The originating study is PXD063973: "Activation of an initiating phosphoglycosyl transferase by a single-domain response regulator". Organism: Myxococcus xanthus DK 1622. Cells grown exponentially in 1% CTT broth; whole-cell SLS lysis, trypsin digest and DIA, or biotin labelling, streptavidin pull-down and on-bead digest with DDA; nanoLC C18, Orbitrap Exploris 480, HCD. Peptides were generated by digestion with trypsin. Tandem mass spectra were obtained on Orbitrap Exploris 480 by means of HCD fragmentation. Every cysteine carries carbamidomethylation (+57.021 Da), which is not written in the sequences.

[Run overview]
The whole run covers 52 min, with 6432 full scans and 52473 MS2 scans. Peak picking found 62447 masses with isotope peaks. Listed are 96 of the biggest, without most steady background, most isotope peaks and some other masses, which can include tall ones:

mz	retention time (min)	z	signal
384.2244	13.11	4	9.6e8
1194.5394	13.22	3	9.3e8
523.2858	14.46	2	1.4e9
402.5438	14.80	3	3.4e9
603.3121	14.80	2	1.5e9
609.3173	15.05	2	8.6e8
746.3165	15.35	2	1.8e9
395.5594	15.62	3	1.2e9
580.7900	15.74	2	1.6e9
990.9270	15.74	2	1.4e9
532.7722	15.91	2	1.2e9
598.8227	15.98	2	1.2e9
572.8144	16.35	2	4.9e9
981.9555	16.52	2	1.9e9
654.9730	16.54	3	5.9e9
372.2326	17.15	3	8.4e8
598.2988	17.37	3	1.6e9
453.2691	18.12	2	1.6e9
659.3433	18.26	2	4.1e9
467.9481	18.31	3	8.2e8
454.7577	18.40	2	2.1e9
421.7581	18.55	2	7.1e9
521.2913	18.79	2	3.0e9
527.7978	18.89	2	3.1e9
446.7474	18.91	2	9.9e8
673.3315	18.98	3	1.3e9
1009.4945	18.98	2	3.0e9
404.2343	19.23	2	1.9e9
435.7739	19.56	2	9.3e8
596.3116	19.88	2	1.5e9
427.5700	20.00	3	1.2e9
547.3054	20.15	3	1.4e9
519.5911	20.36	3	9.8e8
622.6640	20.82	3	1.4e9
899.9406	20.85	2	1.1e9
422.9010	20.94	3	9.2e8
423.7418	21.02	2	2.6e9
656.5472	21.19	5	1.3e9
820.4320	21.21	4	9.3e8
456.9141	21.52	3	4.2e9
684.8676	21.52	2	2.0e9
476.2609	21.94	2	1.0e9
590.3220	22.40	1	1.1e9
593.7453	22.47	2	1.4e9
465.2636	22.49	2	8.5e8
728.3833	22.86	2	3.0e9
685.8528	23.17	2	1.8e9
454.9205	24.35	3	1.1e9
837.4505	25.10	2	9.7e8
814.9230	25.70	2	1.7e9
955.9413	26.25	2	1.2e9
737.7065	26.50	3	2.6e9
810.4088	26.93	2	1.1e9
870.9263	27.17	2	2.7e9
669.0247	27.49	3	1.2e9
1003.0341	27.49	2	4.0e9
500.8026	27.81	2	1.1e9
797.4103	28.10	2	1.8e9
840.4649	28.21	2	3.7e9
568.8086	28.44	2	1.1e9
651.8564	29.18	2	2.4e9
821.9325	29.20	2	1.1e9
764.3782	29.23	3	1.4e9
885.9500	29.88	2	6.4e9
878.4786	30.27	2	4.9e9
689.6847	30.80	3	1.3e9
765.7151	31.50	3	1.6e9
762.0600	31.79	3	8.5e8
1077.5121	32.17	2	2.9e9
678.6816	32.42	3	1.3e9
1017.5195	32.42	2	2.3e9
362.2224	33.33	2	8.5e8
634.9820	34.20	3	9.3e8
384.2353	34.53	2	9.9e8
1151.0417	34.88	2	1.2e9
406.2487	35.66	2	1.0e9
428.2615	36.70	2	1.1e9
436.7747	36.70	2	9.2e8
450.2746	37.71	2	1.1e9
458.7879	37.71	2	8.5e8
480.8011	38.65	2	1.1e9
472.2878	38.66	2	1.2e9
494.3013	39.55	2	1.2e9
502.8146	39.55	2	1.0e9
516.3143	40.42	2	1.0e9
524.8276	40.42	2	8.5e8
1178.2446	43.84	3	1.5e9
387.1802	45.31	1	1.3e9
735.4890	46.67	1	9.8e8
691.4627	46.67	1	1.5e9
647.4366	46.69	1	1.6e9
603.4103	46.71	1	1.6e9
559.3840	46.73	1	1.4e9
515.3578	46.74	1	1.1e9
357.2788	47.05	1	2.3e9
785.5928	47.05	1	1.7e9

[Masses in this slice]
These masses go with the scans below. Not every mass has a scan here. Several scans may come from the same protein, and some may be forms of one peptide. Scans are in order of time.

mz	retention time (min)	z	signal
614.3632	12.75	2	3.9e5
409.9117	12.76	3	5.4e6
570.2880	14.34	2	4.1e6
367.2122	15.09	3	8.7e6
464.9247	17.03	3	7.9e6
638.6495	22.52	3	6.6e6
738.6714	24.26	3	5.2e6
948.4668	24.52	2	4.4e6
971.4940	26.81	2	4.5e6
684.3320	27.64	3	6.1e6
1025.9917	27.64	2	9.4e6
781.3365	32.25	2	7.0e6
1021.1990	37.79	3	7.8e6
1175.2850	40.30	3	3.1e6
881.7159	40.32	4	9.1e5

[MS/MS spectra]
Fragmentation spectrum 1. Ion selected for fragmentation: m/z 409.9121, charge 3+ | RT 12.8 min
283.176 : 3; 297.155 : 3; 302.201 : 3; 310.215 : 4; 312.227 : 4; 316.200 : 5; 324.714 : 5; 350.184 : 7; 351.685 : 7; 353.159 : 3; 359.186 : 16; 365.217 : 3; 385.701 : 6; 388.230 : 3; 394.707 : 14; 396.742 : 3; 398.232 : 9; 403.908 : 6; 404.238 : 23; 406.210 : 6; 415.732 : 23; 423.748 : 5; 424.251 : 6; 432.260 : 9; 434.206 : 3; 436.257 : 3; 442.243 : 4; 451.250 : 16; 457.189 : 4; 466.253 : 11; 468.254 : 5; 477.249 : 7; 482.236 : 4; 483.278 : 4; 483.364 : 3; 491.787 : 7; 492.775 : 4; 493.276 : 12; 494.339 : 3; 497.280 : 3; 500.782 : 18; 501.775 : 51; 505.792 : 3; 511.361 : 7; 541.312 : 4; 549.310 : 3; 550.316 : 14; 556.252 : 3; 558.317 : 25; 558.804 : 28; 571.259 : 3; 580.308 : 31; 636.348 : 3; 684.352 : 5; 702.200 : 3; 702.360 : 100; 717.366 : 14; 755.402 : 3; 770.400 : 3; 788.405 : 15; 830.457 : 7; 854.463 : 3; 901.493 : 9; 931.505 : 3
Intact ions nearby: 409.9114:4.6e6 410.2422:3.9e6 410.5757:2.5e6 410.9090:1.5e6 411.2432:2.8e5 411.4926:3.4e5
First choice: KVVLAHSGAFAK
Reliability: 0.99
Protein: 5'-nucleotidase family protein (MXAN_2661, Q1D8Z3)
Peaks accounted for:
283.176 : 3 "?"; 297.155 : 3 "?"; 302.201 : 3 "?"; 310.215 : 4 "b3-NH3"; 312.227 : 4 "int VVL"; 316.200 : 5 "b6-NH3++"; 324.714 : 5 "b6++"; 350.184 : 7 "y7-H2O++"; 351.685 : 7 "?"; 353.159 : 3 "int AHSG"; 359.186 : 16 "y7++"; 365.217 : 3 "y3"; 385.701 : 6 "y8-H2O++"; 388.230 : 3 "b8-NH3++"; 394.707 : 14 "y8++"; 396.742 : 3 "b8++"; 398.232 : 9 "?"; 403.908 : 6 "p-H2O+++"; 404.238 : 23 "p-NH3+++"; 406.210 : 6 "?"; 415.732 : 23 "?"; 423.748 : 5 "b9-NH3++"; 424.251 : 6 "?"; 432.260 : 9 "b9++"; 434.206 : 3 "?"; 436.257 : 3 "y4"; 442.243 : 4 "y9-H2O++"; 451.250 : 16 "y9++"; 457.189 : 4 "?"; 466.253 : 11 "?"; 468.254 : 5 "?"; 477.249 : 7 "?"; 482.236 : 4 "?"; 483.278 : 4 "?"; 483.364 : 3 "a5"; 491.787 : 7 "?"; 492.775 : 4 "?"; 493.276 : 12 "y5"; 494.339 : 3 "b5-NH3"; 497.280 : 3 "b10-NH3++"; 500.782 : 18 "y10++"; 501.775 : 51 "?"; 505.792 : 3 "b10++"; 511.361 : 7 "b5"; 541.312 : 4 "b11++"; 549.310 : 3 "?"; 550.316 : 14 "y11++"; 556.252 : 3 "?"; 558.317 : 25 "?"; 558.804 : 28 "?"; 571.259 : 3 "?"; 580.308 : 31 "y6"; 636.348 : 3 "?"; 684.352 : 5 "?"; 702.200 : 3 "?"; 702.360 : 100 "?"; 717.366 : 14 "y7"; 755.402 : 3 "?"; 770.400 : 3 "y8-H2O"; 788.405 : 15 "y8"; 830.457 : 7 "?"; 854.463 : 3 "?"; 901.493 : 9 "y9"; 931.505 : 3 "?"

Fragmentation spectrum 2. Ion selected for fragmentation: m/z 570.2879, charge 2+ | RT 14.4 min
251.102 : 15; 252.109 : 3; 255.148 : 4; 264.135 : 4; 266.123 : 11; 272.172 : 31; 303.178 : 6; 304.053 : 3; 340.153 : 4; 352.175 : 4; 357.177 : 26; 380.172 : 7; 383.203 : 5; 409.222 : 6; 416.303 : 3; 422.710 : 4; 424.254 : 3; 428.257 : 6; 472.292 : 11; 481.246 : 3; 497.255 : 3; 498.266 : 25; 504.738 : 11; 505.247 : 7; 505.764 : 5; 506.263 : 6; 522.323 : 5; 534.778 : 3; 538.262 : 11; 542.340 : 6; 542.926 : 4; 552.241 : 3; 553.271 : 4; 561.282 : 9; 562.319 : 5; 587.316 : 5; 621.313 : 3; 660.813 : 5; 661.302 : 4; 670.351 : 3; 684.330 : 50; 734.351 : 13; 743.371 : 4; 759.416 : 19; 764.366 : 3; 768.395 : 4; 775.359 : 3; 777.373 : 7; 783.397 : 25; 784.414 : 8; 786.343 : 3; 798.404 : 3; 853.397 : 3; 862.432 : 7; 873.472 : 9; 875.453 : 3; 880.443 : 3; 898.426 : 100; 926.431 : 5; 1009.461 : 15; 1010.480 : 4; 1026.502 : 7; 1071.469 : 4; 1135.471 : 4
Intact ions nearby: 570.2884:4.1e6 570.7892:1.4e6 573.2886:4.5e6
First choice: LQDVDAPEPR
Reliability: 0.99
Protein: Lipoprotein (MXAN_3579, Q1D6F4)
Peaks accounted for:
251.102 : 15 "?"; 252.109 : 3 "?"; 255.148 : 4 "y2-NH3"; 264.135 : 4 "?"; 266.123 : 11 "?"; 272.172 : 31 "y2"; 303.178 : 6 "?"; 304.053 : 3 "?"; 340.153 : 4 "b3-NH3"; 352.175 : 4 "?"; 357.177 : 26 "b3"; 380.172 : 7 "?"; 383.203 : 5 "y3-H2O"; 409.222 : 6 "?"; 416.303 : 3 "?"; 422.710 : 4 "?"; 424.254 : 3 "?"; 428.257 : 6 "?"; 472.292 : 11 "?"; 481.246 : 3 "?"; 497.255 : 3 "?"; 498.266 : 25 "y4"; 504.738 : 11 "y9-H2O++"; 505.247 : 7 "?"; 505.764 : 5 "?"; 506.263 : 6 "?"; 522.323 : 5 "?"; 534.778 : 3 "?"; 538.262 : 11 "?"; 542.340 : 6 "?"; 542.926 : 4 "?"; 552.241 : 3 "?"; 553.271 : 4 "?"; 561.282 : 9 "p-H2O++"; 562.319 : 5 "?"; 587.316 : 5 "?"; 621.313 : 3 "?"; 660.813 : 5 "?"; 661.302 : 4 "?"; 670.351 : 3 "?"; 684.330 : 50 "y6"; 734.351 : 13 "?"; 743.371 : 4 "?"; 759.416 : 19 "?"; 764.366 : 3 "?"; 768.395 : 4 "?"; 775.359 : 3 "?"; 777.373 : 7 "?"; 783.397 : 25 "y7"; 784.414 : 8 "?"; 786.343 : 3 "?"; 798.404 : 3 "?"; 853.397 : 3 "?"; 862.432 : 7 "?"; 873.472 : 9 "?"; 875.453 : 3 "?"; 880.443 : 3 "?"; 898.426 : 100 "y8"; 926.431 : 5 "?"; 1009.461 : 15 "y9-NH3"; 1010.480 : 4 "?"; 1026.502 : 7 "?"; 1071.469 : 4 "?"; 1135.471 : 4 "?"

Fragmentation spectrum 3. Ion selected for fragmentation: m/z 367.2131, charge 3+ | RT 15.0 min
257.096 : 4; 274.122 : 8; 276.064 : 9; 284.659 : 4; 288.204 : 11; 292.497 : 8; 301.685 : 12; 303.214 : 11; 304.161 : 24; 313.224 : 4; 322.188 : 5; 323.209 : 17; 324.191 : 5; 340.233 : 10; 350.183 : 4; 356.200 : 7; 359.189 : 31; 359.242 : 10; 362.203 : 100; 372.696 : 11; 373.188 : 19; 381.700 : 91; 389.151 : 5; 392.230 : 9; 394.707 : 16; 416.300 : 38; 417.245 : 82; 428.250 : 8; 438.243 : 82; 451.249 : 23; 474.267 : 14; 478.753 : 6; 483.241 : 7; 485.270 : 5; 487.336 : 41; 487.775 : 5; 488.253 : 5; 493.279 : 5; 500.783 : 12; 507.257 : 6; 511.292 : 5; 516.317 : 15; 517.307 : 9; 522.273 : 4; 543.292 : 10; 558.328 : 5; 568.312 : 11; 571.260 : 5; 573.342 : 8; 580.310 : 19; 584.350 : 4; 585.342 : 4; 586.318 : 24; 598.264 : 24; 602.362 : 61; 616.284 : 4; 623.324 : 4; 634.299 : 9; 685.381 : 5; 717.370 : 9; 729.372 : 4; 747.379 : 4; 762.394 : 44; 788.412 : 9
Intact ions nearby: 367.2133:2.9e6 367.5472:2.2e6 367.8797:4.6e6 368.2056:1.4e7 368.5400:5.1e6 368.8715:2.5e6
Against scan 1, this peptide measures about 128.10 Da lighter. Shared peaks include that scan's y5, y6, y7, y7++, y8, y8++, y9++ and y10++.
First choice: VVLAHSGAFAK
Reliability: 0.90
Protein: 5'-nucleotidase family protein (MXAN_2661, Q1D8Z3)
Peaks accounted for:
257.096 : 4 "?"; 274.122 : 8 "?"; 276.064 : 9 "?"; 284.659 : 4 "?"; 288.204 : 11 "?"; 292.497 : 8 "?"; 301.685 : 12 "?"; 303.214 : 11 "?"; 304.161 : 24 "?"; 313.224 : 4 "?"; 322.188 : 5 "?"; 323.209 : 17 "?"; 324.191 : 5 "?"; 340.233 : 10 "?"; 350.183 : 4 "y7-H2O++"; 356.200 : 7 "?"; 359.189 : 31 "y7++"; 359.242 : 10 "?"; 362.203 : 100 "?"; 372.696 : 11 "?"; 373.188 : 19 "?"; 381.700 : 91 "?"; 389.151 : 5 "?"; 392.230 : 9 "?"; 394.707 : 16 "y8++"; 416.300 : 38 "?"; 417.245 : 82 "?"; 428.250 : 8 "?"; 438.243 : 82 "?"; 451.249 : 23 "y9++"; 474.267 : 14 "?"; 478.753 : 6 "?"; 483.241 : 7 "?"; 485.270 : 5 "?"; 487.336 : 41 "?"; 487.775 : 5 "?"; 488.253 : 5 "?"; 493.279 : 5 "y5"; 500.783 : 12 "y10++"; 507.257 : 6 "?"; 511.292 : 5 "?"; 516.317 : 15 "?"; 517.307 : 9 "?"; 522.273 : 4 "?"; 543.292 : 10 "?"; 558.328 : 5 "?"; 568.312 : 11 "?"; 571.260 : 5 "?"; 573.342 : 8 "?"; 580.310 : 19 "y6"; 584.350 : 4 "?"; 585.342 : 4 "?"; 586.318 : 24 "?"; 598.264 : 24 "?"; 602.362 : 61 "?"; 616.284 : 4 "?"; 623.324 : 4 "?"; 634.299 : 9 "?"; 685.381 : 5 "?"; 717.370 : 9 "y7"; 729.372 : 4 "?"; 747.379 : 4 "?"; 762.394 : 44 "?"; 788.412 : 9 "y8"
Likely also present: QVLCDALRK (3+), giving y2 303.214, y3 416.300, y4 487.336, y5 602.362, y6 762.394

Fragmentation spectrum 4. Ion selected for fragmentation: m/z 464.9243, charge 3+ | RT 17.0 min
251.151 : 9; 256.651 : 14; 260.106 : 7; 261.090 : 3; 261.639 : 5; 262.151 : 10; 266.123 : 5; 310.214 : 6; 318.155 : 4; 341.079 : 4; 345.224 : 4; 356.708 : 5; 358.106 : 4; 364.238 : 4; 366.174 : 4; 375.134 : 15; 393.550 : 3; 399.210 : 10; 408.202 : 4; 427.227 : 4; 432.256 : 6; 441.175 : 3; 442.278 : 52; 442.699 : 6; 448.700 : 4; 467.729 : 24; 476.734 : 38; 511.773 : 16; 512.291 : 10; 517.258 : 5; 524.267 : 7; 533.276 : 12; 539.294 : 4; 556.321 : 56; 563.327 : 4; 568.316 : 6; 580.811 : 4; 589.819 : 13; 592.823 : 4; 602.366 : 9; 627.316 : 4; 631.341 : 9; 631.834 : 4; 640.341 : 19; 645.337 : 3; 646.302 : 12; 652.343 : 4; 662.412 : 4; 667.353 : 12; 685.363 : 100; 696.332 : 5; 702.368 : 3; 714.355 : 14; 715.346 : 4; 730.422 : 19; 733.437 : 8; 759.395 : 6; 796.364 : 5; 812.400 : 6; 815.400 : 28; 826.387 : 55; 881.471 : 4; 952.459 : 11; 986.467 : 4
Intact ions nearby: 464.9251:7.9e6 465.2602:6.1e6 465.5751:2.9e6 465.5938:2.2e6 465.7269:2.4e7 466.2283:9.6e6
First choice: LTLLHTSDIHSR
Reliability: 0.99
Protein: 5'-nucleotidase family protein (MXAN_2661, Q1D8Z3)
Peaks accounted for:
251.151 : 9 "?"; 256.651 : 14 "y4++"; 260.106 : 7 "?"; 261.090 : 3 "?"; 261.639 : 5 "?"; 262.151 : 10 "y2"; 266.123 : 5 "?"; 310.214 : 6 "b3-H2O"; 318.155 : 4 "?"; 341.079 : 4 "?"; 345.224 : 4 "?"; 356.708 : 5 "?"; 358.106 : 4 "?"; 364.238 : 4 "?"; 366.174 : 4 "int DIH"; 375.134 : 15 "?"; 393.550 : 3 "y10+++"; 399.210 : 10 "y3"; 408.202 : 4 "y7++"; 427.227 : 4 "y11+++"; 432.256 : 6 "?"; 441.175 : 3 "int HTSD"; 442.278 : 52 "?"; 442.699 : 6 "?"; 448.700 : 4 "?"; 467.729 : 24 "y8-H2O++"; 476.734 : 38 "y8++"; 511.773 : 16 "?"; 512.291 : 10 "y4"; 517.258 : 5 "?"; 524.267 : 7 "y9-H2O++"; 533.276 : 12 "y9++"; 539.294 : 4 "?"; 556.321 : 56 "?"; 563.327 : 4 "?"; 568.316 : 6 "?"; 580.811 : 4 "y10-H2O++"; 589.819 : 13 "y10++"; 592.823 : 4 "?"; 602.366 : 9 "?"; 627.316 : 4 "y5"; 631.341 : 9 "y11-H2O++"; 631.834 : 4 "y11-NH3++"; 640.341 : 19 "y11++"; 645.337 : 3 "?"; 646.302 : 12 "?"; 652.343 : 4 "?"; 662.412 : 4 "?"; 667.353 : 12 "?"; 685.363 : 100 "?"; 696.332 : 5 "?"; 702.368 : 3 "?"; 714.355 : 14 "y6"; 715.346 : 4 "?"; 730.422 : 19 "?"; 733.437 : 8 "?"; 759.395 : 6 "?"; 796.364 : 5 "?"; 812.400 : 6 "?"; 815.400 : 28 "y7"; 826.387 : 55 "?"; 881.471 : 4 "b8"; 952.459 : 11 "y8"; 986.467 : 4 "?"
Likely also present: NMENPLGR (2+), giving y3 345.224, b3 375.134, y4 442.278, y5 556.321, y6 685.363

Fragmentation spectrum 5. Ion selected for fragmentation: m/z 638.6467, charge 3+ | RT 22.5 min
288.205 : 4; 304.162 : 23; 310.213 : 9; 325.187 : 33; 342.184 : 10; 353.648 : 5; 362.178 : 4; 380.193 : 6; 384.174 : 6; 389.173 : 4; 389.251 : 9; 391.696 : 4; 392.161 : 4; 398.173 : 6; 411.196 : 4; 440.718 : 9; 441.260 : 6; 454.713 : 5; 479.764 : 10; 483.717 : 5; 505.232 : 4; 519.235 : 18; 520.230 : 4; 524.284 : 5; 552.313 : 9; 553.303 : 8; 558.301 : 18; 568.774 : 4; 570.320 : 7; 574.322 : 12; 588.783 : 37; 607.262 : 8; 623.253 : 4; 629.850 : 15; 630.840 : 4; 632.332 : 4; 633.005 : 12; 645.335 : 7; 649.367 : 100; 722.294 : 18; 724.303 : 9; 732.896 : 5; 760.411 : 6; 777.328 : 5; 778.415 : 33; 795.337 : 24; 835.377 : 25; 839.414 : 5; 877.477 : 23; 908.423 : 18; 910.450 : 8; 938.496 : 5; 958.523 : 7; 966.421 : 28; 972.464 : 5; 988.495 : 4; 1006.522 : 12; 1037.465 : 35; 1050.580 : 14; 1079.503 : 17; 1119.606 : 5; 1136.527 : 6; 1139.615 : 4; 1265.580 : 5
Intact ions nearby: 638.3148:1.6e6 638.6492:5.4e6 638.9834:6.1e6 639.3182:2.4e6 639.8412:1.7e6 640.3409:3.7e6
First choice: AN[Deamidated]GNHQTALEVEPYTIR
Reliability: 0.85
Close rivals: ANGN[Deamidated]HQTALEVEPYTIR (prob. 0.10)
Protein: 5'-nucleotidase family protein (MXAN_2661, Q1D8Z3)
Peaks accounted for, assuming the first:
288.205 : 4 "y2"; 304.162 : 23 "?"; 310.213 : 9 "?"; 325.187 : 33 "y5++"; 342.184 : 10 "?"; 353.648 : 5 "b7-H2O++"; 362.178 : 4 "?"; 380.193 : 6 "?"; 384.174 : 6 "?"; 389.173 : 4 "b8-H2O++"; 389.251 : 9 "y3"; 391.696 : 4 "?"; 392.161 : 4 "?"; 398.173 : 6 "b8++"; 411.196 : 4 "?"; 440.718 : 9 "?"; 441.260 : 6 "?"; 454.713 : 5 "b9++"; 479.764 : 10 "?"; 483.717 : 5 "?"; 505.232 : 4 "?"; 519.235 : 18 "b10++"; 520.230 : 4 "?"; 524.284 : 5 "?"; 552.313 : 9 "y4"; 553.303 : 8 "?"; 558.301 : 18 "?"; 568.774 : 4 "b11++"; 570.320 : 7 "?"; 574.322 : 12 "?"; 588.783 : 37 "?"; 607.262 : 8 "?"; 623.253 : 4 "b6"; 629.850 : 15 "?"; 630.840 : 4 "?"; 632.332 : 4 "?"; 633.005 : 12 "?"; 645.335 : 7 "?"; 649.367 : 100 "y5"; 722.294 : 18 "?"; 724.303 : 9 "b7"; 732.896 : 5 "?"; 760.411 : 6 "?"; 777.328 : 5 "b8-H2O"; 778.415 : 33 "y6"; 795.337 : 24 "b8"; 835.377 : 25 "?"; 839.414 : 5 "?"; 877.477 : 23 "y7"; 908.423 : 18 "b9"; 910.450 : 8 "?"; 938.496 : 5 "?"; 958.523 : 7 "?"; 966.421 : 28 "?"; 972.464 : 5 "?"; 988.495 : 4 "?"; 1006.522 : 12 "y8"; 1037.465 : 35 "b10"; 1050.580 : 14 "?"; 1079.503 : 17 "?"; 1119.606 : 5 "y9"; 1136.527 : 6 "b11"; 1139.615 : 4 "?"; 1265.580 : 5 "b12"

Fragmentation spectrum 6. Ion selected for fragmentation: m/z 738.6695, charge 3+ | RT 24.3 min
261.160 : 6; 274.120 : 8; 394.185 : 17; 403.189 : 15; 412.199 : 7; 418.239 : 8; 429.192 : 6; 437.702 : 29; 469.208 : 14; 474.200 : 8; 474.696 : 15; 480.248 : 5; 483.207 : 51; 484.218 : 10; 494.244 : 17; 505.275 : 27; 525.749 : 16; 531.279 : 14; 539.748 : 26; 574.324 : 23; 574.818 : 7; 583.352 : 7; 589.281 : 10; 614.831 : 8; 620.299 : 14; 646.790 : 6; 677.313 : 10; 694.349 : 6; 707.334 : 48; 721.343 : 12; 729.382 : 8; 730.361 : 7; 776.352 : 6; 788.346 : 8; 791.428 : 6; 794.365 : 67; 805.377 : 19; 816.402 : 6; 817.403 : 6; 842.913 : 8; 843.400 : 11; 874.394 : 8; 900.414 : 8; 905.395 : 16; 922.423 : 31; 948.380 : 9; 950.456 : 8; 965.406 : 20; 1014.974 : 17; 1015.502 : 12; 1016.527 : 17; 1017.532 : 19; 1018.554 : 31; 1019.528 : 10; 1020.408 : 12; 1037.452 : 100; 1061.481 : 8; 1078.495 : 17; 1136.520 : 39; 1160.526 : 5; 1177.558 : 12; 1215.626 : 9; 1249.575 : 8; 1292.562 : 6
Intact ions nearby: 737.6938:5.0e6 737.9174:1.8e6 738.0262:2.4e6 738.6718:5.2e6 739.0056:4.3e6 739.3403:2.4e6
First choice: QGHAPWQCLVDQSSDSSVGR
Reliability: 0.99
Protein: 5'-nucleotidase family protein (MXAN_2661, Q1D8Z3)
Peaks accounted for:
261.160 : 6 "?"; 274.120 : 8 "int CL"; 394.185 : 17 "b4"; 403.189 : 15 "b7++"; 412.199 : 7 "int PWQ"; 418.239 : 8 "y4"; 429.192 : 6 "?"; 437.702 : 29 "?"; 469.208 : 14 "?"; 474.200 : 8 "b8-H2O++"; 474.696 : 15 "b8-NH3++"; 480.248 : 5 "?"; 483.207 : 51 "b8++"; 484.218 : 10 "?"; 494.244 : 17 "?"; 505.275 : 27 "y5"; 525.749 : 16 "?"; 531.279 : 14 "?"; 539.748 : 26 "b9++"; 574.324 : 23 "?"; 574.818 : 7 "?"; 583.352 : 7 "?"; 589.281 : 10 "b10++"; 614.831 : 8 "?"; 620.299 : 14 "y6"; 646.790 : 6 "b11++"; 677.313 : 10 "b6"; 694.349 : 6 "?"; 707.334 : 48 "y7"; 721.343 : 12 "?"; 729.382 : 8 "?"; 730.361 : 7 "?"; 776.352 : 6 "y8-H2O"; 788.346 : 8 "b7-NH3"; 791.428 : 6 "?"; 794.365 : 67 "y8"; 805.377 : 19 "b7"; 816.402 : 6 "?"; 817.403 : 6 "?"; 842.913 : 8 "?"; 843.400 : 11 "?"; 874.394 : 8 "?"; 900.414 : 8 "?"; 905.395 : 16 "y9-NH3"; 922.423 : 31 "y9"; 948.380 : 9 "b8-NH3"; 950.456 : 8 "?"; 965.406 : 20 "b8"; 1014.974 : 17 "y18++"; 1015.502 : 12 "?"; 1016.527 : 17 "?"; 1017.532 : 19 "?"; 1018.554 : 31 "?"; 1019.528 : 10 "?"; 1020.408 : 12 "?"; 1037.452 : 100 "y10"; 1061.481 : 8 "?"; 1078.495 : 17 "b9"; 1136.520 : 39 "y11"; 1160.526 : 5 "b10-NH3"; 1177.558 : 12 "b10"; 1215.626 : 9 "?"; 1249.575 : 8 "?"; 1292.562 : 6 "?"

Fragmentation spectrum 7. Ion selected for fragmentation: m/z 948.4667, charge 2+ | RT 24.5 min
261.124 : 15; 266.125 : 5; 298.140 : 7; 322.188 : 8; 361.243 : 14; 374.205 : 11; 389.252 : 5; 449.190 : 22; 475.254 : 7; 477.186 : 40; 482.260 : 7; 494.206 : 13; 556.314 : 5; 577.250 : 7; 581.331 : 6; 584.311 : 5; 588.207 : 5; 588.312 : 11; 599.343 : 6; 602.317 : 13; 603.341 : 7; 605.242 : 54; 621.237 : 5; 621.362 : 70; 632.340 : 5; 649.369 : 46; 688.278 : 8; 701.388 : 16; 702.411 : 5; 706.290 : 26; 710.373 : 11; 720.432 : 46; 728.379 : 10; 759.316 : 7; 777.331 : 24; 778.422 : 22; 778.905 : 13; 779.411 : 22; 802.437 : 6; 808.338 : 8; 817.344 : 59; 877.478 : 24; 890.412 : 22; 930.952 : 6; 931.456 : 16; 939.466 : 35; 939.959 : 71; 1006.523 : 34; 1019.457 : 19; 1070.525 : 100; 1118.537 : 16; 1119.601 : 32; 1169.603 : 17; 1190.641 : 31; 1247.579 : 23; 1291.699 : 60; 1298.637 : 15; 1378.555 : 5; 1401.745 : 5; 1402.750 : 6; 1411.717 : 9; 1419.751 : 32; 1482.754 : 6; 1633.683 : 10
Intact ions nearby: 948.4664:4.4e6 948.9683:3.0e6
First choice: AN[Ammonia-loss]GNHQTALEVEPYTIR
Reliability: 0.35
Close rivals: ANGN[Ammonia-loss]HQTALEVEPYTIR (prob. 0.35); another sequence or form (prob. 0.30)
Protein: 5'-nucleotidase family protein (MXAN_2661, Q1D8Z3), if the peptide is right
Peaks accounted for, assuming the first:
261.124 : 15 "int PY"; 266.125 : 5 "int HQ"; 298.140 : 7 "?"; 322.188 : 8 "?"; 361.243 : 14 "?"; 374.205 : 11 "?"; 389.252 : 5 "y3"; 449.190 : 22 "a5"; 475.254 : 7 "int PYTI"; 477.186 : 40 "b5"; 482.260 : 7 "?"; 494.206 : 13 "?"; 556.314 : 5 "?"; 577.250 : 7 "a6"; 581.331 : 6 "?"; 584.311 : 5 "?"; 588.207 : 5 "b6-NH3"; 588.312 : 11 "?"; 599.343 : 6 "?"; 602.317 : 13 "?"; 603.341 : 7 "?"; 605.242 : 54 "b6"; 621.237 : 5 "?"; 621.362 : 70 "?"; 632.340 : 5 "y5-NH3"; 649.369 : 46 "y5"; 688.278 : 8 "b7-H2O"; 701.388 : 16 "?"; 702.411 : 5 "?"; 706.290 : 26 "b7"; 710.373 : 11 "y12++"; 720.432 : 46 "?"; 728.379 : 10 "?"; 759.316 : 7 "b8-H2O"; 777.331 : 24 "b8"; 778.422 : 22 "y6"; 778.905 : 13 "y13++"; 779.411 : 22 "y13++ 13C"; 802.437 : 6 "?"; 808.338 : 8 "?"; 817.344 : 59 "?"; 877.478 : 24 "y7"; 890.412 : 22 "b9"; 930.952 : 6 "?"; 931.456 : 16 "?"; 939.466 : 35 "p-H2O++"; 939.959 : 71 "p-NH3++"; 1006.523 : 34 "y8"; 1019.457 : 19 "b10"; 1070.525 : 100 "?"; 1118.537 : 16 "b11"; 1119.601 : 32 "y9"; 1169.603 : 17 "?"; 1190.641 : 31 "y10"; 1247.579 : 23 "b12"; 1291.699 : 60 "y11"; 1298.637 : 15 "?"; 1378.555 : 5 "?"; 1401.745 : 5 "y12-H2O"; 1402.750 : 6 "y12-H2O 13C"; 1411.717 : 9 "?"; 1419.751 : 32 "y12"; 1482.754 : 6 "?"; 1633.683 : 10 "?"

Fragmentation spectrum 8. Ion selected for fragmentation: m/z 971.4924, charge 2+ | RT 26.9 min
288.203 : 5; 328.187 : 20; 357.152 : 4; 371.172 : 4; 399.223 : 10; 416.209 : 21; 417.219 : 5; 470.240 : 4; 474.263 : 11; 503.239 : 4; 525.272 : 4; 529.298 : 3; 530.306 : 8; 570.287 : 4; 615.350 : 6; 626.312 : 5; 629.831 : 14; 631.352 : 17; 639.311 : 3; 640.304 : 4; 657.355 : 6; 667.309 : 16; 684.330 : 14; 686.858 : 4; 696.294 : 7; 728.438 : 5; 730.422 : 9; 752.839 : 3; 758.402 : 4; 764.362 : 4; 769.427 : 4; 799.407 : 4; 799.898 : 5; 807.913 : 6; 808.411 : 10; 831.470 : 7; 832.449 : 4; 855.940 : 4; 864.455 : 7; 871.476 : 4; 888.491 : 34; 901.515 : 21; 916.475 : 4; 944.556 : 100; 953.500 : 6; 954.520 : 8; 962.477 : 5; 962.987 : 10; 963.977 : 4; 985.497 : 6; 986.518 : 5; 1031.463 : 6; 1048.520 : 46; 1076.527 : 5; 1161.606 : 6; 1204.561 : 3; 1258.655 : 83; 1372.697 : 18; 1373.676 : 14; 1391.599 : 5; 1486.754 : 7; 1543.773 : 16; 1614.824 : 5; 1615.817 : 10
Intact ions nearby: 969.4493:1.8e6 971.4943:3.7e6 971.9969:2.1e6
First choice: DVLAGNNPICGTVTNQLR
Reliability: 0.99
Protein: 5'-nucleotidase family protein (MXAN_2661, Q1D8Z3)
Peaks accounted for:
288.203 : 5 "y2"; 328.187 : 20 "b3"; 357.152 : 4 "int AGNN"; 371.172 : 4 "int PIC"; 399.223 : 10 "b4"; 416.209 : 21 "?"; 417.219 : 5 "?"; 470.240 : 4 "?"; 474.263 : 11 "?"; 503.239 : 4 "?"; 525.272 : 4 "?"; 529.298 : 3 "?"; 530.306 : 8 "y4"; 570.287 : 4 "b6"; 615.350 : 6 "?"; 626.312 : 5 "?"; 629.831 : 14 "y11++"; 631.352 : 17 "y5"; 639.311 : 3 "?"; 640.304 : 4 "?"; 657.355 : 6 "?"; 667.309 : 16 "b7-NH3"; 684.330 : 14 "b7"; 686.858 : 4 "y12++"; 696.294 : 7 "?"; 728.438 : 5 "?"; 730.422 : 9 "y6"; 752.839 : 3 "?"; 758.402 : 4 "?"; 764.362 : 4 "b8-NH3"; 769.427 : 4 "?"; 799.407 : 4 "?"; 799.898 : 5 "?"; 807.913 : 6 "y15++"; 808.411 : 10 "y15++ 13C"; 831.470 : 7 "y7"; 832.449 : 4 "?"; 855.940 : 4 "y16-NH3++"; 864.455 : 7 "y16++"; 871.476 : 4 "y8-NH3"; 888.491 : 34 "y8"; 901.515 : 21 "?"; 916.475 : 4 "?"; 944.556 : 100 "?"; 953.500 : 6 "?"; 954.520 : 8 "?"; 962.477 : 5 "p-H2O++"; 962.987 : 10 "p-NH3++"; 963.977 : 4 "?"; 985.497 : 6 "?"; 986.518 : 5 "?"; 1031.463 : 6 "?"; 1048.520 : 46 "y9"; 1076.527 : 5 "?"; 1161.606 : 6 "y10"; 1204.561 : 3 "?"; 1258.655 : 83 "y11"; 1372.697 : 18 "y12"; 1373.676 : 14 "?"; 1391.599 : 5 "?"; 1486.754 : 7 "y13"; 1543.773 : 16 "y14"; 1614.824 : 5 "y15"; 1615.817 : 10 "y15 13C"

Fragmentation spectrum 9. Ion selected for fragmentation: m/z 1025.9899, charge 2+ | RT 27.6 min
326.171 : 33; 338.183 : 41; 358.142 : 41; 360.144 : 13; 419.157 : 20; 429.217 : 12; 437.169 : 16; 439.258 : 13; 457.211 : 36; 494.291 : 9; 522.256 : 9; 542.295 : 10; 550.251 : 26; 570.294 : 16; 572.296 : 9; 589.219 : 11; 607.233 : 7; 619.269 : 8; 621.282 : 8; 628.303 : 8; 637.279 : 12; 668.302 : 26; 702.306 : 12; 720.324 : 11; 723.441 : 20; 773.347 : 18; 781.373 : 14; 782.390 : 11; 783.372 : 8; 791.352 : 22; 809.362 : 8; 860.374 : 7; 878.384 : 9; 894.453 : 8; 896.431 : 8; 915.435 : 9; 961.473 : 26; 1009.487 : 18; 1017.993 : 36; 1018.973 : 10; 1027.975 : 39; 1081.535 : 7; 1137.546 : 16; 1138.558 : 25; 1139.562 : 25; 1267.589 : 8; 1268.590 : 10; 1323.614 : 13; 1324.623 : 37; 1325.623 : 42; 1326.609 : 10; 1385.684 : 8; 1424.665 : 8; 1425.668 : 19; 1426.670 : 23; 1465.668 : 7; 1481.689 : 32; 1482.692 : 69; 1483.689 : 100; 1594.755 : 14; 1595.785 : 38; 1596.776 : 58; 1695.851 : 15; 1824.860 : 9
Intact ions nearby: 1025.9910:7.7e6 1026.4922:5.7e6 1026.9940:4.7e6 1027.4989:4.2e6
First choice: MPEVLGTGEGGEIISQDYR
Reliability: 0.99
Protein: 5'-nucleotidase family protein (MXAN_2661, Q1D8Z3)
Peaks accounted for:
326.171 : 33 "int PEV"; 338.183 : 41 "y2"; 358.142 : 41 "b3"; 360.144 : 13 "?"; 419.157 : 20 "?"; 429.217 : 12 "a4"; 437.169 : 16 "?"; 439.258 : 13 "?"; 457.211 : 36 "b4"; 494.291 : 9 "?"; 522.256 : 9 "?"; 542.295 : 10 "a5"; 550.251 : 26 "?"; 570.294 : 16 "b5"; 572.296 : 9 "?"; 589.219 : 11 "?"; 607.233 : 7 "?"; 619.269 : 8 "?"; 621.282 : 8 "?"; 628.303 : 8 "?"; 637.279 : 12 "?"; 668.302 : 26 "y5"; 702.306 : 12 "?"; 720.324 : 11 "?"; 723.441 : 20 "?"; 773.347 : 18 "?"; 781.373 : 14 "y6"; 782.390 : 11 "?"; 783.372 : 8 "?"; 791.352 : 22 "?"; 809.362 : 8 "?"; 860.374 : 7 "?"; 878.384 : 9 "?"; 894.453 : 8 "y7"; 896.431 : 8 "b9-H2O"; 915.435 : 9 "?"; 961.473 : 26 "?"; 1009.487 : 18 "?"; 1017.993 : 36 "?"; 1018.973 : 10 "?"; 1027.975 : 39 "?"; 1081.535 : 7 "?"; 1137.546 : 16 "y10"; 1138.558 : 25 "?"; 1139.562 : 25 "?"; 1267.589 : 8 "?"; 1268.590 : 10 "?"; 1323.614 : 13 "y12"; 1324.623 : 37 "?"; 1325.623 : 42 "?"; 1326.609 : 10 "?"; 1385.684 : 8 "?"; 1424.665 : 8 "y13"; 1425.668 : 19 "?"; 1426.670 : 23 "?"; 1465.668 : 7 "?"; 1481.689 : 32 "y14"; 1482.692 : 69 "?"; 1483.689 : 100 "?"; 1594.755 : 14 "y15"; 1595.785 : 38 "?"; 1596.776 : 58 "?"; 1695.851 : 15 "?"; 1824.860 : 9 "?"

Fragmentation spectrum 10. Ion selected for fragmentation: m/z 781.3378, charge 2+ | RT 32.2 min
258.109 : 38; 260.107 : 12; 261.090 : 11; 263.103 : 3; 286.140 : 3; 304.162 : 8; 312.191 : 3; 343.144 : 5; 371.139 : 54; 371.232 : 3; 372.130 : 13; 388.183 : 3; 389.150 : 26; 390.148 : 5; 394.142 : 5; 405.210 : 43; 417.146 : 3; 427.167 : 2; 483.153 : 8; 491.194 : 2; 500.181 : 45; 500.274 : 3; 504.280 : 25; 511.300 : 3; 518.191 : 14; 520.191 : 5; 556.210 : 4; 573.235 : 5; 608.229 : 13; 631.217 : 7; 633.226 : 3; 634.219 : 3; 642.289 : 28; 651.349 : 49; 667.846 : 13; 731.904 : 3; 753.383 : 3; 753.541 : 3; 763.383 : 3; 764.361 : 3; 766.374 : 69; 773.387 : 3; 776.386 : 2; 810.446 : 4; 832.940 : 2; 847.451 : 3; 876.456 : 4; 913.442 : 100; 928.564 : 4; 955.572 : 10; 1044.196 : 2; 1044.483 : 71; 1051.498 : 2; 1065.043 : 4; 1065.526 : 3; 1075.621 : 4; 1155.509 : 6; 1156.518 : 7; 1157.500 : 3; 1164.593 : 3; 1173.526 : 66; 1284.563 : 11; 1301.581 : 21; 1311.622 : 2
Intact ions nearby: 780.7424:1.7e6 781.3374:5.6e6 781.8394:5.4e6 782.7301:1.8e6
First choice: EMQEMFDFVTER
Reliability: 0.99
Protein: 5'-nucleotidase family protein (MXAN_2661, Q1D8Z3)
Peaks accounted for:
258.109 : 38 "int QE"; 260.107 : 12 "int MQ"; 261.090 : 11 "b2"; 263.103 : 3 "int FD"; 286.140 : 3 "?"; 304.162 : 8 "y2"; 312.191 : 3 "?"; 343.144 : 5 "?"; 371.139 : 54 "b3-H2O"; 371.232 : 3 "?"; 372.130 : 13 "?"; 388.183 : 3 "y3-NH3"; 389.150 : 26 "b3"; 390.148 : 5 "?"; 394.142 : 5 "int MFD"; 405.210 : 43 "y3"; 417.146 : 3 "?"; 427.167 : 2 "?"; 483.153 : 8 "?"; 491.194 : 2 "?"; 500.181 : 45 "b4-H2O"; 500.274 : 3 "?"; 504.280 : 25 "y4"; 511.300 : 3 "?"; 518.191 : 14 "b4"; 520.191 : 5 "int MQEM"; 556.210 : 4 "?"; 573.235 : 5 "?"; 608.229 : 13 "?"; 631.217 : 7 "b5-H2O"; 633.226 : 3 "?"; 634.219 : 3 "?"; 642.289 : 28 "y10-H2O++"; 651.349 : 49 "y5"; 667.846 : 13 "?"; 731.904 : 3 "?"; 753.383 : 3 "?"; 753.541 : 3 "?"; 763.383 : 3 "?"; 764.361 : 3 "?"; 766.374 : 69 "y6"; 773.387 : 3 "?"; 776.386 : 2 "?"; 810.446 : 4 "?"; 832.940 : 2 "?"; 847.451 : 3 "?"; 876.456 : 4 "?"; 913.442 : 100 "y7"; 928.564 : 4 "?"; 955.572 : 10 "?"; 1044.196 : 2 "?"; 1044.483 : 71 "y8"; 1051.498 : 2 "?"; 1065.043 : 4 "?"; 1065.526 : 3 "?"; 1075.621 : 4 "?"; 1155.509 : 6 "y9-H2O"; 1156.518 : 7 "y9-H2O 13C"; 1157.500 : 3 "?"; 1164.593 : 3 "?"; 1173.526 : 66 "y9"; 1284.563 : 11 "y10-NH3"; 1301.581 : 21 "y10"; 1311.622 : 2 "?"

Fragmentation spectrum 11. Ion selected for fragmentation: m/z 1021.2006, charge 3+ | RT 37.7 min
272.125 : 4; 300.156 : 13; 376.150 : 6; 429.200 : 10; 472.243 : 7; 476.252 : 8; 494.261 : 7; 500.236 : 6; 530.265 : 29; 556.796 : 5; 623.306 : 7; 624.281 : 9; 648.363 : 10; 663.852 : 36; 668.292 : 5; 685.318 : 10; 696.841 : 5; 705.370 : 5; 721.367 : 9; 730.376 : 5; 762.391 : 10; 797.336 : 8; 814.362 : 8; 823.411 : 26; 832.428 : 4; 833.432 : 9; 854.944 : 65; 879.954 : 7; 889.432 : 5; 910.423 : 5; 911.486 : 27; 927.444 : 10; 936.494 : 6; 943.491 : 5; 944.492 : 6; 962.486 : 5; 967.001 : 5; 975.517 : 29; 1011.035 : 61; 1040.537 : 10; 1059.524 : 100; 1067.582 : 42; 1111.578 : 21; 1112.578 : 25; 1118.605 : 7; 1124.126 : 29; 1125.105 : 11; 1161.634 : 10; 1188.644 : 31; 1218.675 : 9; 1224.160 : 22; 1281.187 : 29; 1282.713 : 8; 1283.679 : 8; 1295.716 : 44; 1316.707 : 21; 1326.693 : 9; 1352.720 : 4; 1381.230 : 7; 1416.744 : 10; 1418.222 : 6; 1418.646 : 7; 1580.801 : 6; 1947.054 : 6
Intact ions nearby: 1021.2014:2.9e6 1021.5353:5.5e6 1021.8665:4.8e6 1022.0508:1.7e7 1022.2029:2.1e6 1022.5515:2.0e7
First choice: DIAEANAELLAQLPGIDPARIPSMQEAAR with an M+1 precursor
Reliability: 0.90
Protein: Transcription termination/antitermination protein NusA (nusA, Q1DAM8)
Peaks accounted for:
272.125 : 4 "int AEA"; 300.156 : 13 "b3"; 376.150 : 6 "?"; 429.200 : 10 "b4"; 472.243 : 7 "a5"; 476.252 : 8 "?"; 494.261 : 7 "?"; 500.236 : 6 "b5"; 530.265 : 29 "?"; 556.796 : 5 "?"; 623.306 : 7 "?"; 624.281 : 9 "?"; 648.363 : 10 "?"; 663.852 : 36 "y12++"; 668.292 : 5 "b7-NH3"; 685.318 : 10 "b7"; 696.841 : 5 "?"; 705.370 : 5 "?"; 721.367 : 9 "y13++"; 730.376 : 5 "?"; 762.391 : 10 "?"; 797.336 : 8 "b8-NH3"; 814.362 : 8 "b8"; 823.411 : 26 "?"; 832.428 : 4 "?"; 833.432 : 9 "?"; 854.944 : 65 "y16++"; 879.954 : 7 "?"; 889.432 : 5 "y8"; 910.423 : 5 "b9-NH3"; 911.486 : 27 "y17++"; 927.444 : 10 "b9"; 936.494 : 6 "?"; 943.491 : 5 "?"; 944.492 : 6 "?"; 962.486 : 5 "?"; 967.001 : 5 "y18-NH3++"; 975.517 : 29 "y18++"; 1011.035 : 61 "y19++"; 1040.537 : 10 "b10"; 1059.524 : 100 "?"; 1067.582 : 42 "y20++"; 1111.578 : 21 "b11"; 1112.578 : 25 "b11 13C"; 1118.605 : 7 "?"; 1124.126 : 29 "y21++"; 1125.105 : 11 "?"; 1161.634 : 10 "?"; 1188.644 : 31 "y22++"; 1218.675 : 9 "?"; 1224.160 : 22 "y23++"; 1281.187 : 29 "y24++"; 1282.713 : 8 "?"; 1283.679 : 8 "?"; 1295.716 : 44 "?"; 1316.707 : 21 "y25++"; 1326.693 : 9 "y12"; 1352.720 : 4 "b13"; 1381.230 : 7 "y26++"; 1416.744 : 10 "y27++"; 1418.222 : 6 "?"; 1418.646 : 7 "?"; 1580.801 : 6 "?"; 1947.054 : 6 "?"

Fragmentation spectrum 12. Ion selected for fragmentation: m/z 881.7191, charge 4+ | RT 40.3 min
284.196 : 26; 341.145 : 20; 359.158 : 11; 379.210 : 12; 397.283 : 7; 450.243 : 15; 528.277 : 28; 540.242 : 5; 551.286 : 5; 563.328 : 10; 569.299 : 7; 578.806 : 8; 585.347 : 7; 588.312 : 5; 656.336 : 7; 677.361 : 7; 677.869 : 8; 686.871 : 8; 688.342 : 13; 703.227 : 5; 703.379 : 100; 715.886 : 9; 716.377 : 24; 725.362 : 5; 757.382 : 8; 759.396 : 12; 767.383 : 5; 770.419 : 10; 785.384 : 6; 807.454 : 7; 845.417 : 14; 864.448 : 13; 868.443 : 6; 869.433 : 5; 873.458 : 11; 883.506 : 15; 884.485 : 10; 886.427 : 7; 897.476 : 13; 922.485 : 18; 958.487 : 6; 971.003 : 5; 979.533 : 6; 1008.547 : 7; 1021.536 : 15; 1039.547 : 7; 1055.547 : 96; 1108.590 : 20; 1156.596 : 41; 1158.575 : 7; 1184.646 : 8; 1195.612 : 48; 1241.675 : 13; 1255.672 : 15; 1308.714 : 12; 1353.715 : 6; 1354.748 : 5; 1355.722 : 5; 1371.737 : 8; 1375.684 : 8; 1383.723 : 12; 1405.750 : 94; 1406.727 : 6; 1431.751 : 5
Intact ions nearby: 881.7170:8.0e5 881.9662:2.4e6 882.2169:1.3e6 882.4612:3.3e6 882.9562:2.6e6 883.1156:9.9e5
First choice: VAIIGMANISSLNSIVEGGNSLQVTPLEQNEVAR
Reliability: 0.90
Protein: 5'-nucleotidase family protein (MXAN_2661, Q1D8Z3)
Peaks accounted for:
284.196 : 26 "b3"; 341.145 : 20 "?"; 359.158 : 11 "?"; 379.210 : 12 "?"; 397.283 : 7 "b4"; 450.243 : 15 "?"; 528.277 : 28 "y9++"; 540.242 : 5 "?"; 551.286 : 5 "?"; 563.328 : 10 "?"; 569.299 : 7 "?"; 578.806 : 8 "y10++"; 585.347 : 7 "b6"; 588.312 : 5 "y5"; 656.336 : 7 "?"; 677.361 : 7 "?"; 677.869 : 8 "?"; 686.871 : 8 "?"; 688.342 : 13 "?"; 703.227 : 5 "?"; 703.379 : 100 "?"; 715.886 : 9 "?"; 716.377 : 24 "y6"; 725.362 : 5 "?"; 757.382 : 8 "?"; 759.396 : 12 "?"; 767.383 : 5 "?"; 770.419 : 10 "b8"; 785.384 : 6 "?"; 807.454 : 7 "?"; 845.417 : 14 "y7"; 864.448 : 13 "?"; 868.443 : 6 "?"; 869.433 : 5 "y16-NH3++"; 873.458 : 11 "?"; 883.506 : 15 "b9"; 884.485 : 10 "?"; 886.427 : 7 "?"; 897.476 : 13 "y17-H2O++"; 922.485 : 18 "?"; 958.487 : 6 "y8"; 971.003 : 5 "y18++"; 979.533 : 6 "?"; 1008.547 : 7 "?"; 1021.536 : 15 "?"; 1039.547 : 7 "b11-H2O"; 1055.547 : 96 "y9"; 1108.590 : 20 "?"; 1156.596 : 41 "y10"; 1158.575 : 7 "?"; 1184.646 : 8 "?"; 1195.612 : 48 "?"; 1241.675 : 13 "?"; 1255.672 : 15 "y11"; 1308.714 : 12 "?"; 1353.715 : 6 "b14-H2O"; 1354.748 : 5 "?"; 1355.722 : 5 "?"; 1371.737 : 8 "b14"; 1375.684 : 8 "?"; 1383.723 : 12 "y12"; 1405.750 : 94 "?"; 1406.727 : 6 "?"; 1431.751 : 5 "?"
Likely also present: AASEPISSVDMLLAGFR (2+), giving b4 359.158, y3 379.210, y5 563.328, y7 807.454, y8 922.485, y10 1108.590, y11 1195.612, y13 1405.750

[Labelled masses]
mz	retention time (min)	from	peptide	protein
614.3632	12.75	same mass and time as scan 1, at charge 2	KVVLAHSGAFAK	5'-nucleotidase family protein (Q1D8Z3)
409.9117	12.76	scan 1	KVVLAHSGAFAK	5'-nucleotidase family protein (Q1D8Z3)
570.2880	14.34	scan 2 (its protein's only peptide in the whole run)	LQDVDAPEPR	Lipoprotein (Q1D6F4) (rests on one peptide)
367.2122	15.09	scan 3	VVLAHSGAFAK	5'-nucleotidase family protein (Q1D8Z3)
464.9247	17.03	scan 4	LTLLHTSDIHSR	5'-nucleotidase family protein (Q1D8Z3)
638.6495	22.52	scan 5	AN[Deamidated]GNHQTALEVEPYTIR (site uncertain)	5'-nucleotidase family protein (Q1D8Z3)
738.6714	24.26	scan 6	QGHAPWQCLVDQSSDSSVGR	5'-nucleotidase family protein (Q1D8Z3)
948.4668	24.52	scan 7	AN[Ammonia-loss]GNHQTALEVEPYTIR (only a guess)	5'-nucleotidase family protein (Q1D8Z3), if the peptide is right
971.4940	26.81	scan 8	DVLAGNNPICGTVTNQLR	5'-nucleotidase family protein (Q1D8Z3)
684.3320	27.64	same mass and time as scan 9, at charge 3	MPEVLGTGEGGEIISQDYR	5'-nucleotidase family protein (Q1D8Z3)
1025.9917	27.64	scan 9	MPEVLGTGEGGEIISQDYR	5'-nucleotidase family protein (Q1D8Z3)
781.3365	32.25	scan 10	EMQEMFDFVTER	5'-nucleotidase family protein (Q1D8Z3)
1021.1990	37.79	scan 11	DIAEANAELLAQLPGIDPARIPSMQEAAR with an M+1 precursor	nusA
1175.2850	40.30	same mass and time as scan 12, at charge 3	VAIIGMANISSLNSIVEGGNSLQVTPLEQNEVAR	5'-nucleotidase family protein (Q1D8Z3)
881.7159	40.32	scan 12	VAIIGMANISSLNSIVEGGNSLQVTPLEQNEVAR	5'-nucleotidase family protein (Q1D8Z3)

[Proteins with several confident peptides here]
- Scans 1, 3, 4, 5, 6, 8, 9, 10 and 12: 9 peptides of 5'-nucleotidase family protein (MXAN_2661, Q1D8Z3). These scans cover residues 35-46, 163-179, 186-219, 321-332, 343-361, 511-522, 570-589 and 752-769 of its 794 residues. Scan 7 may belong here too.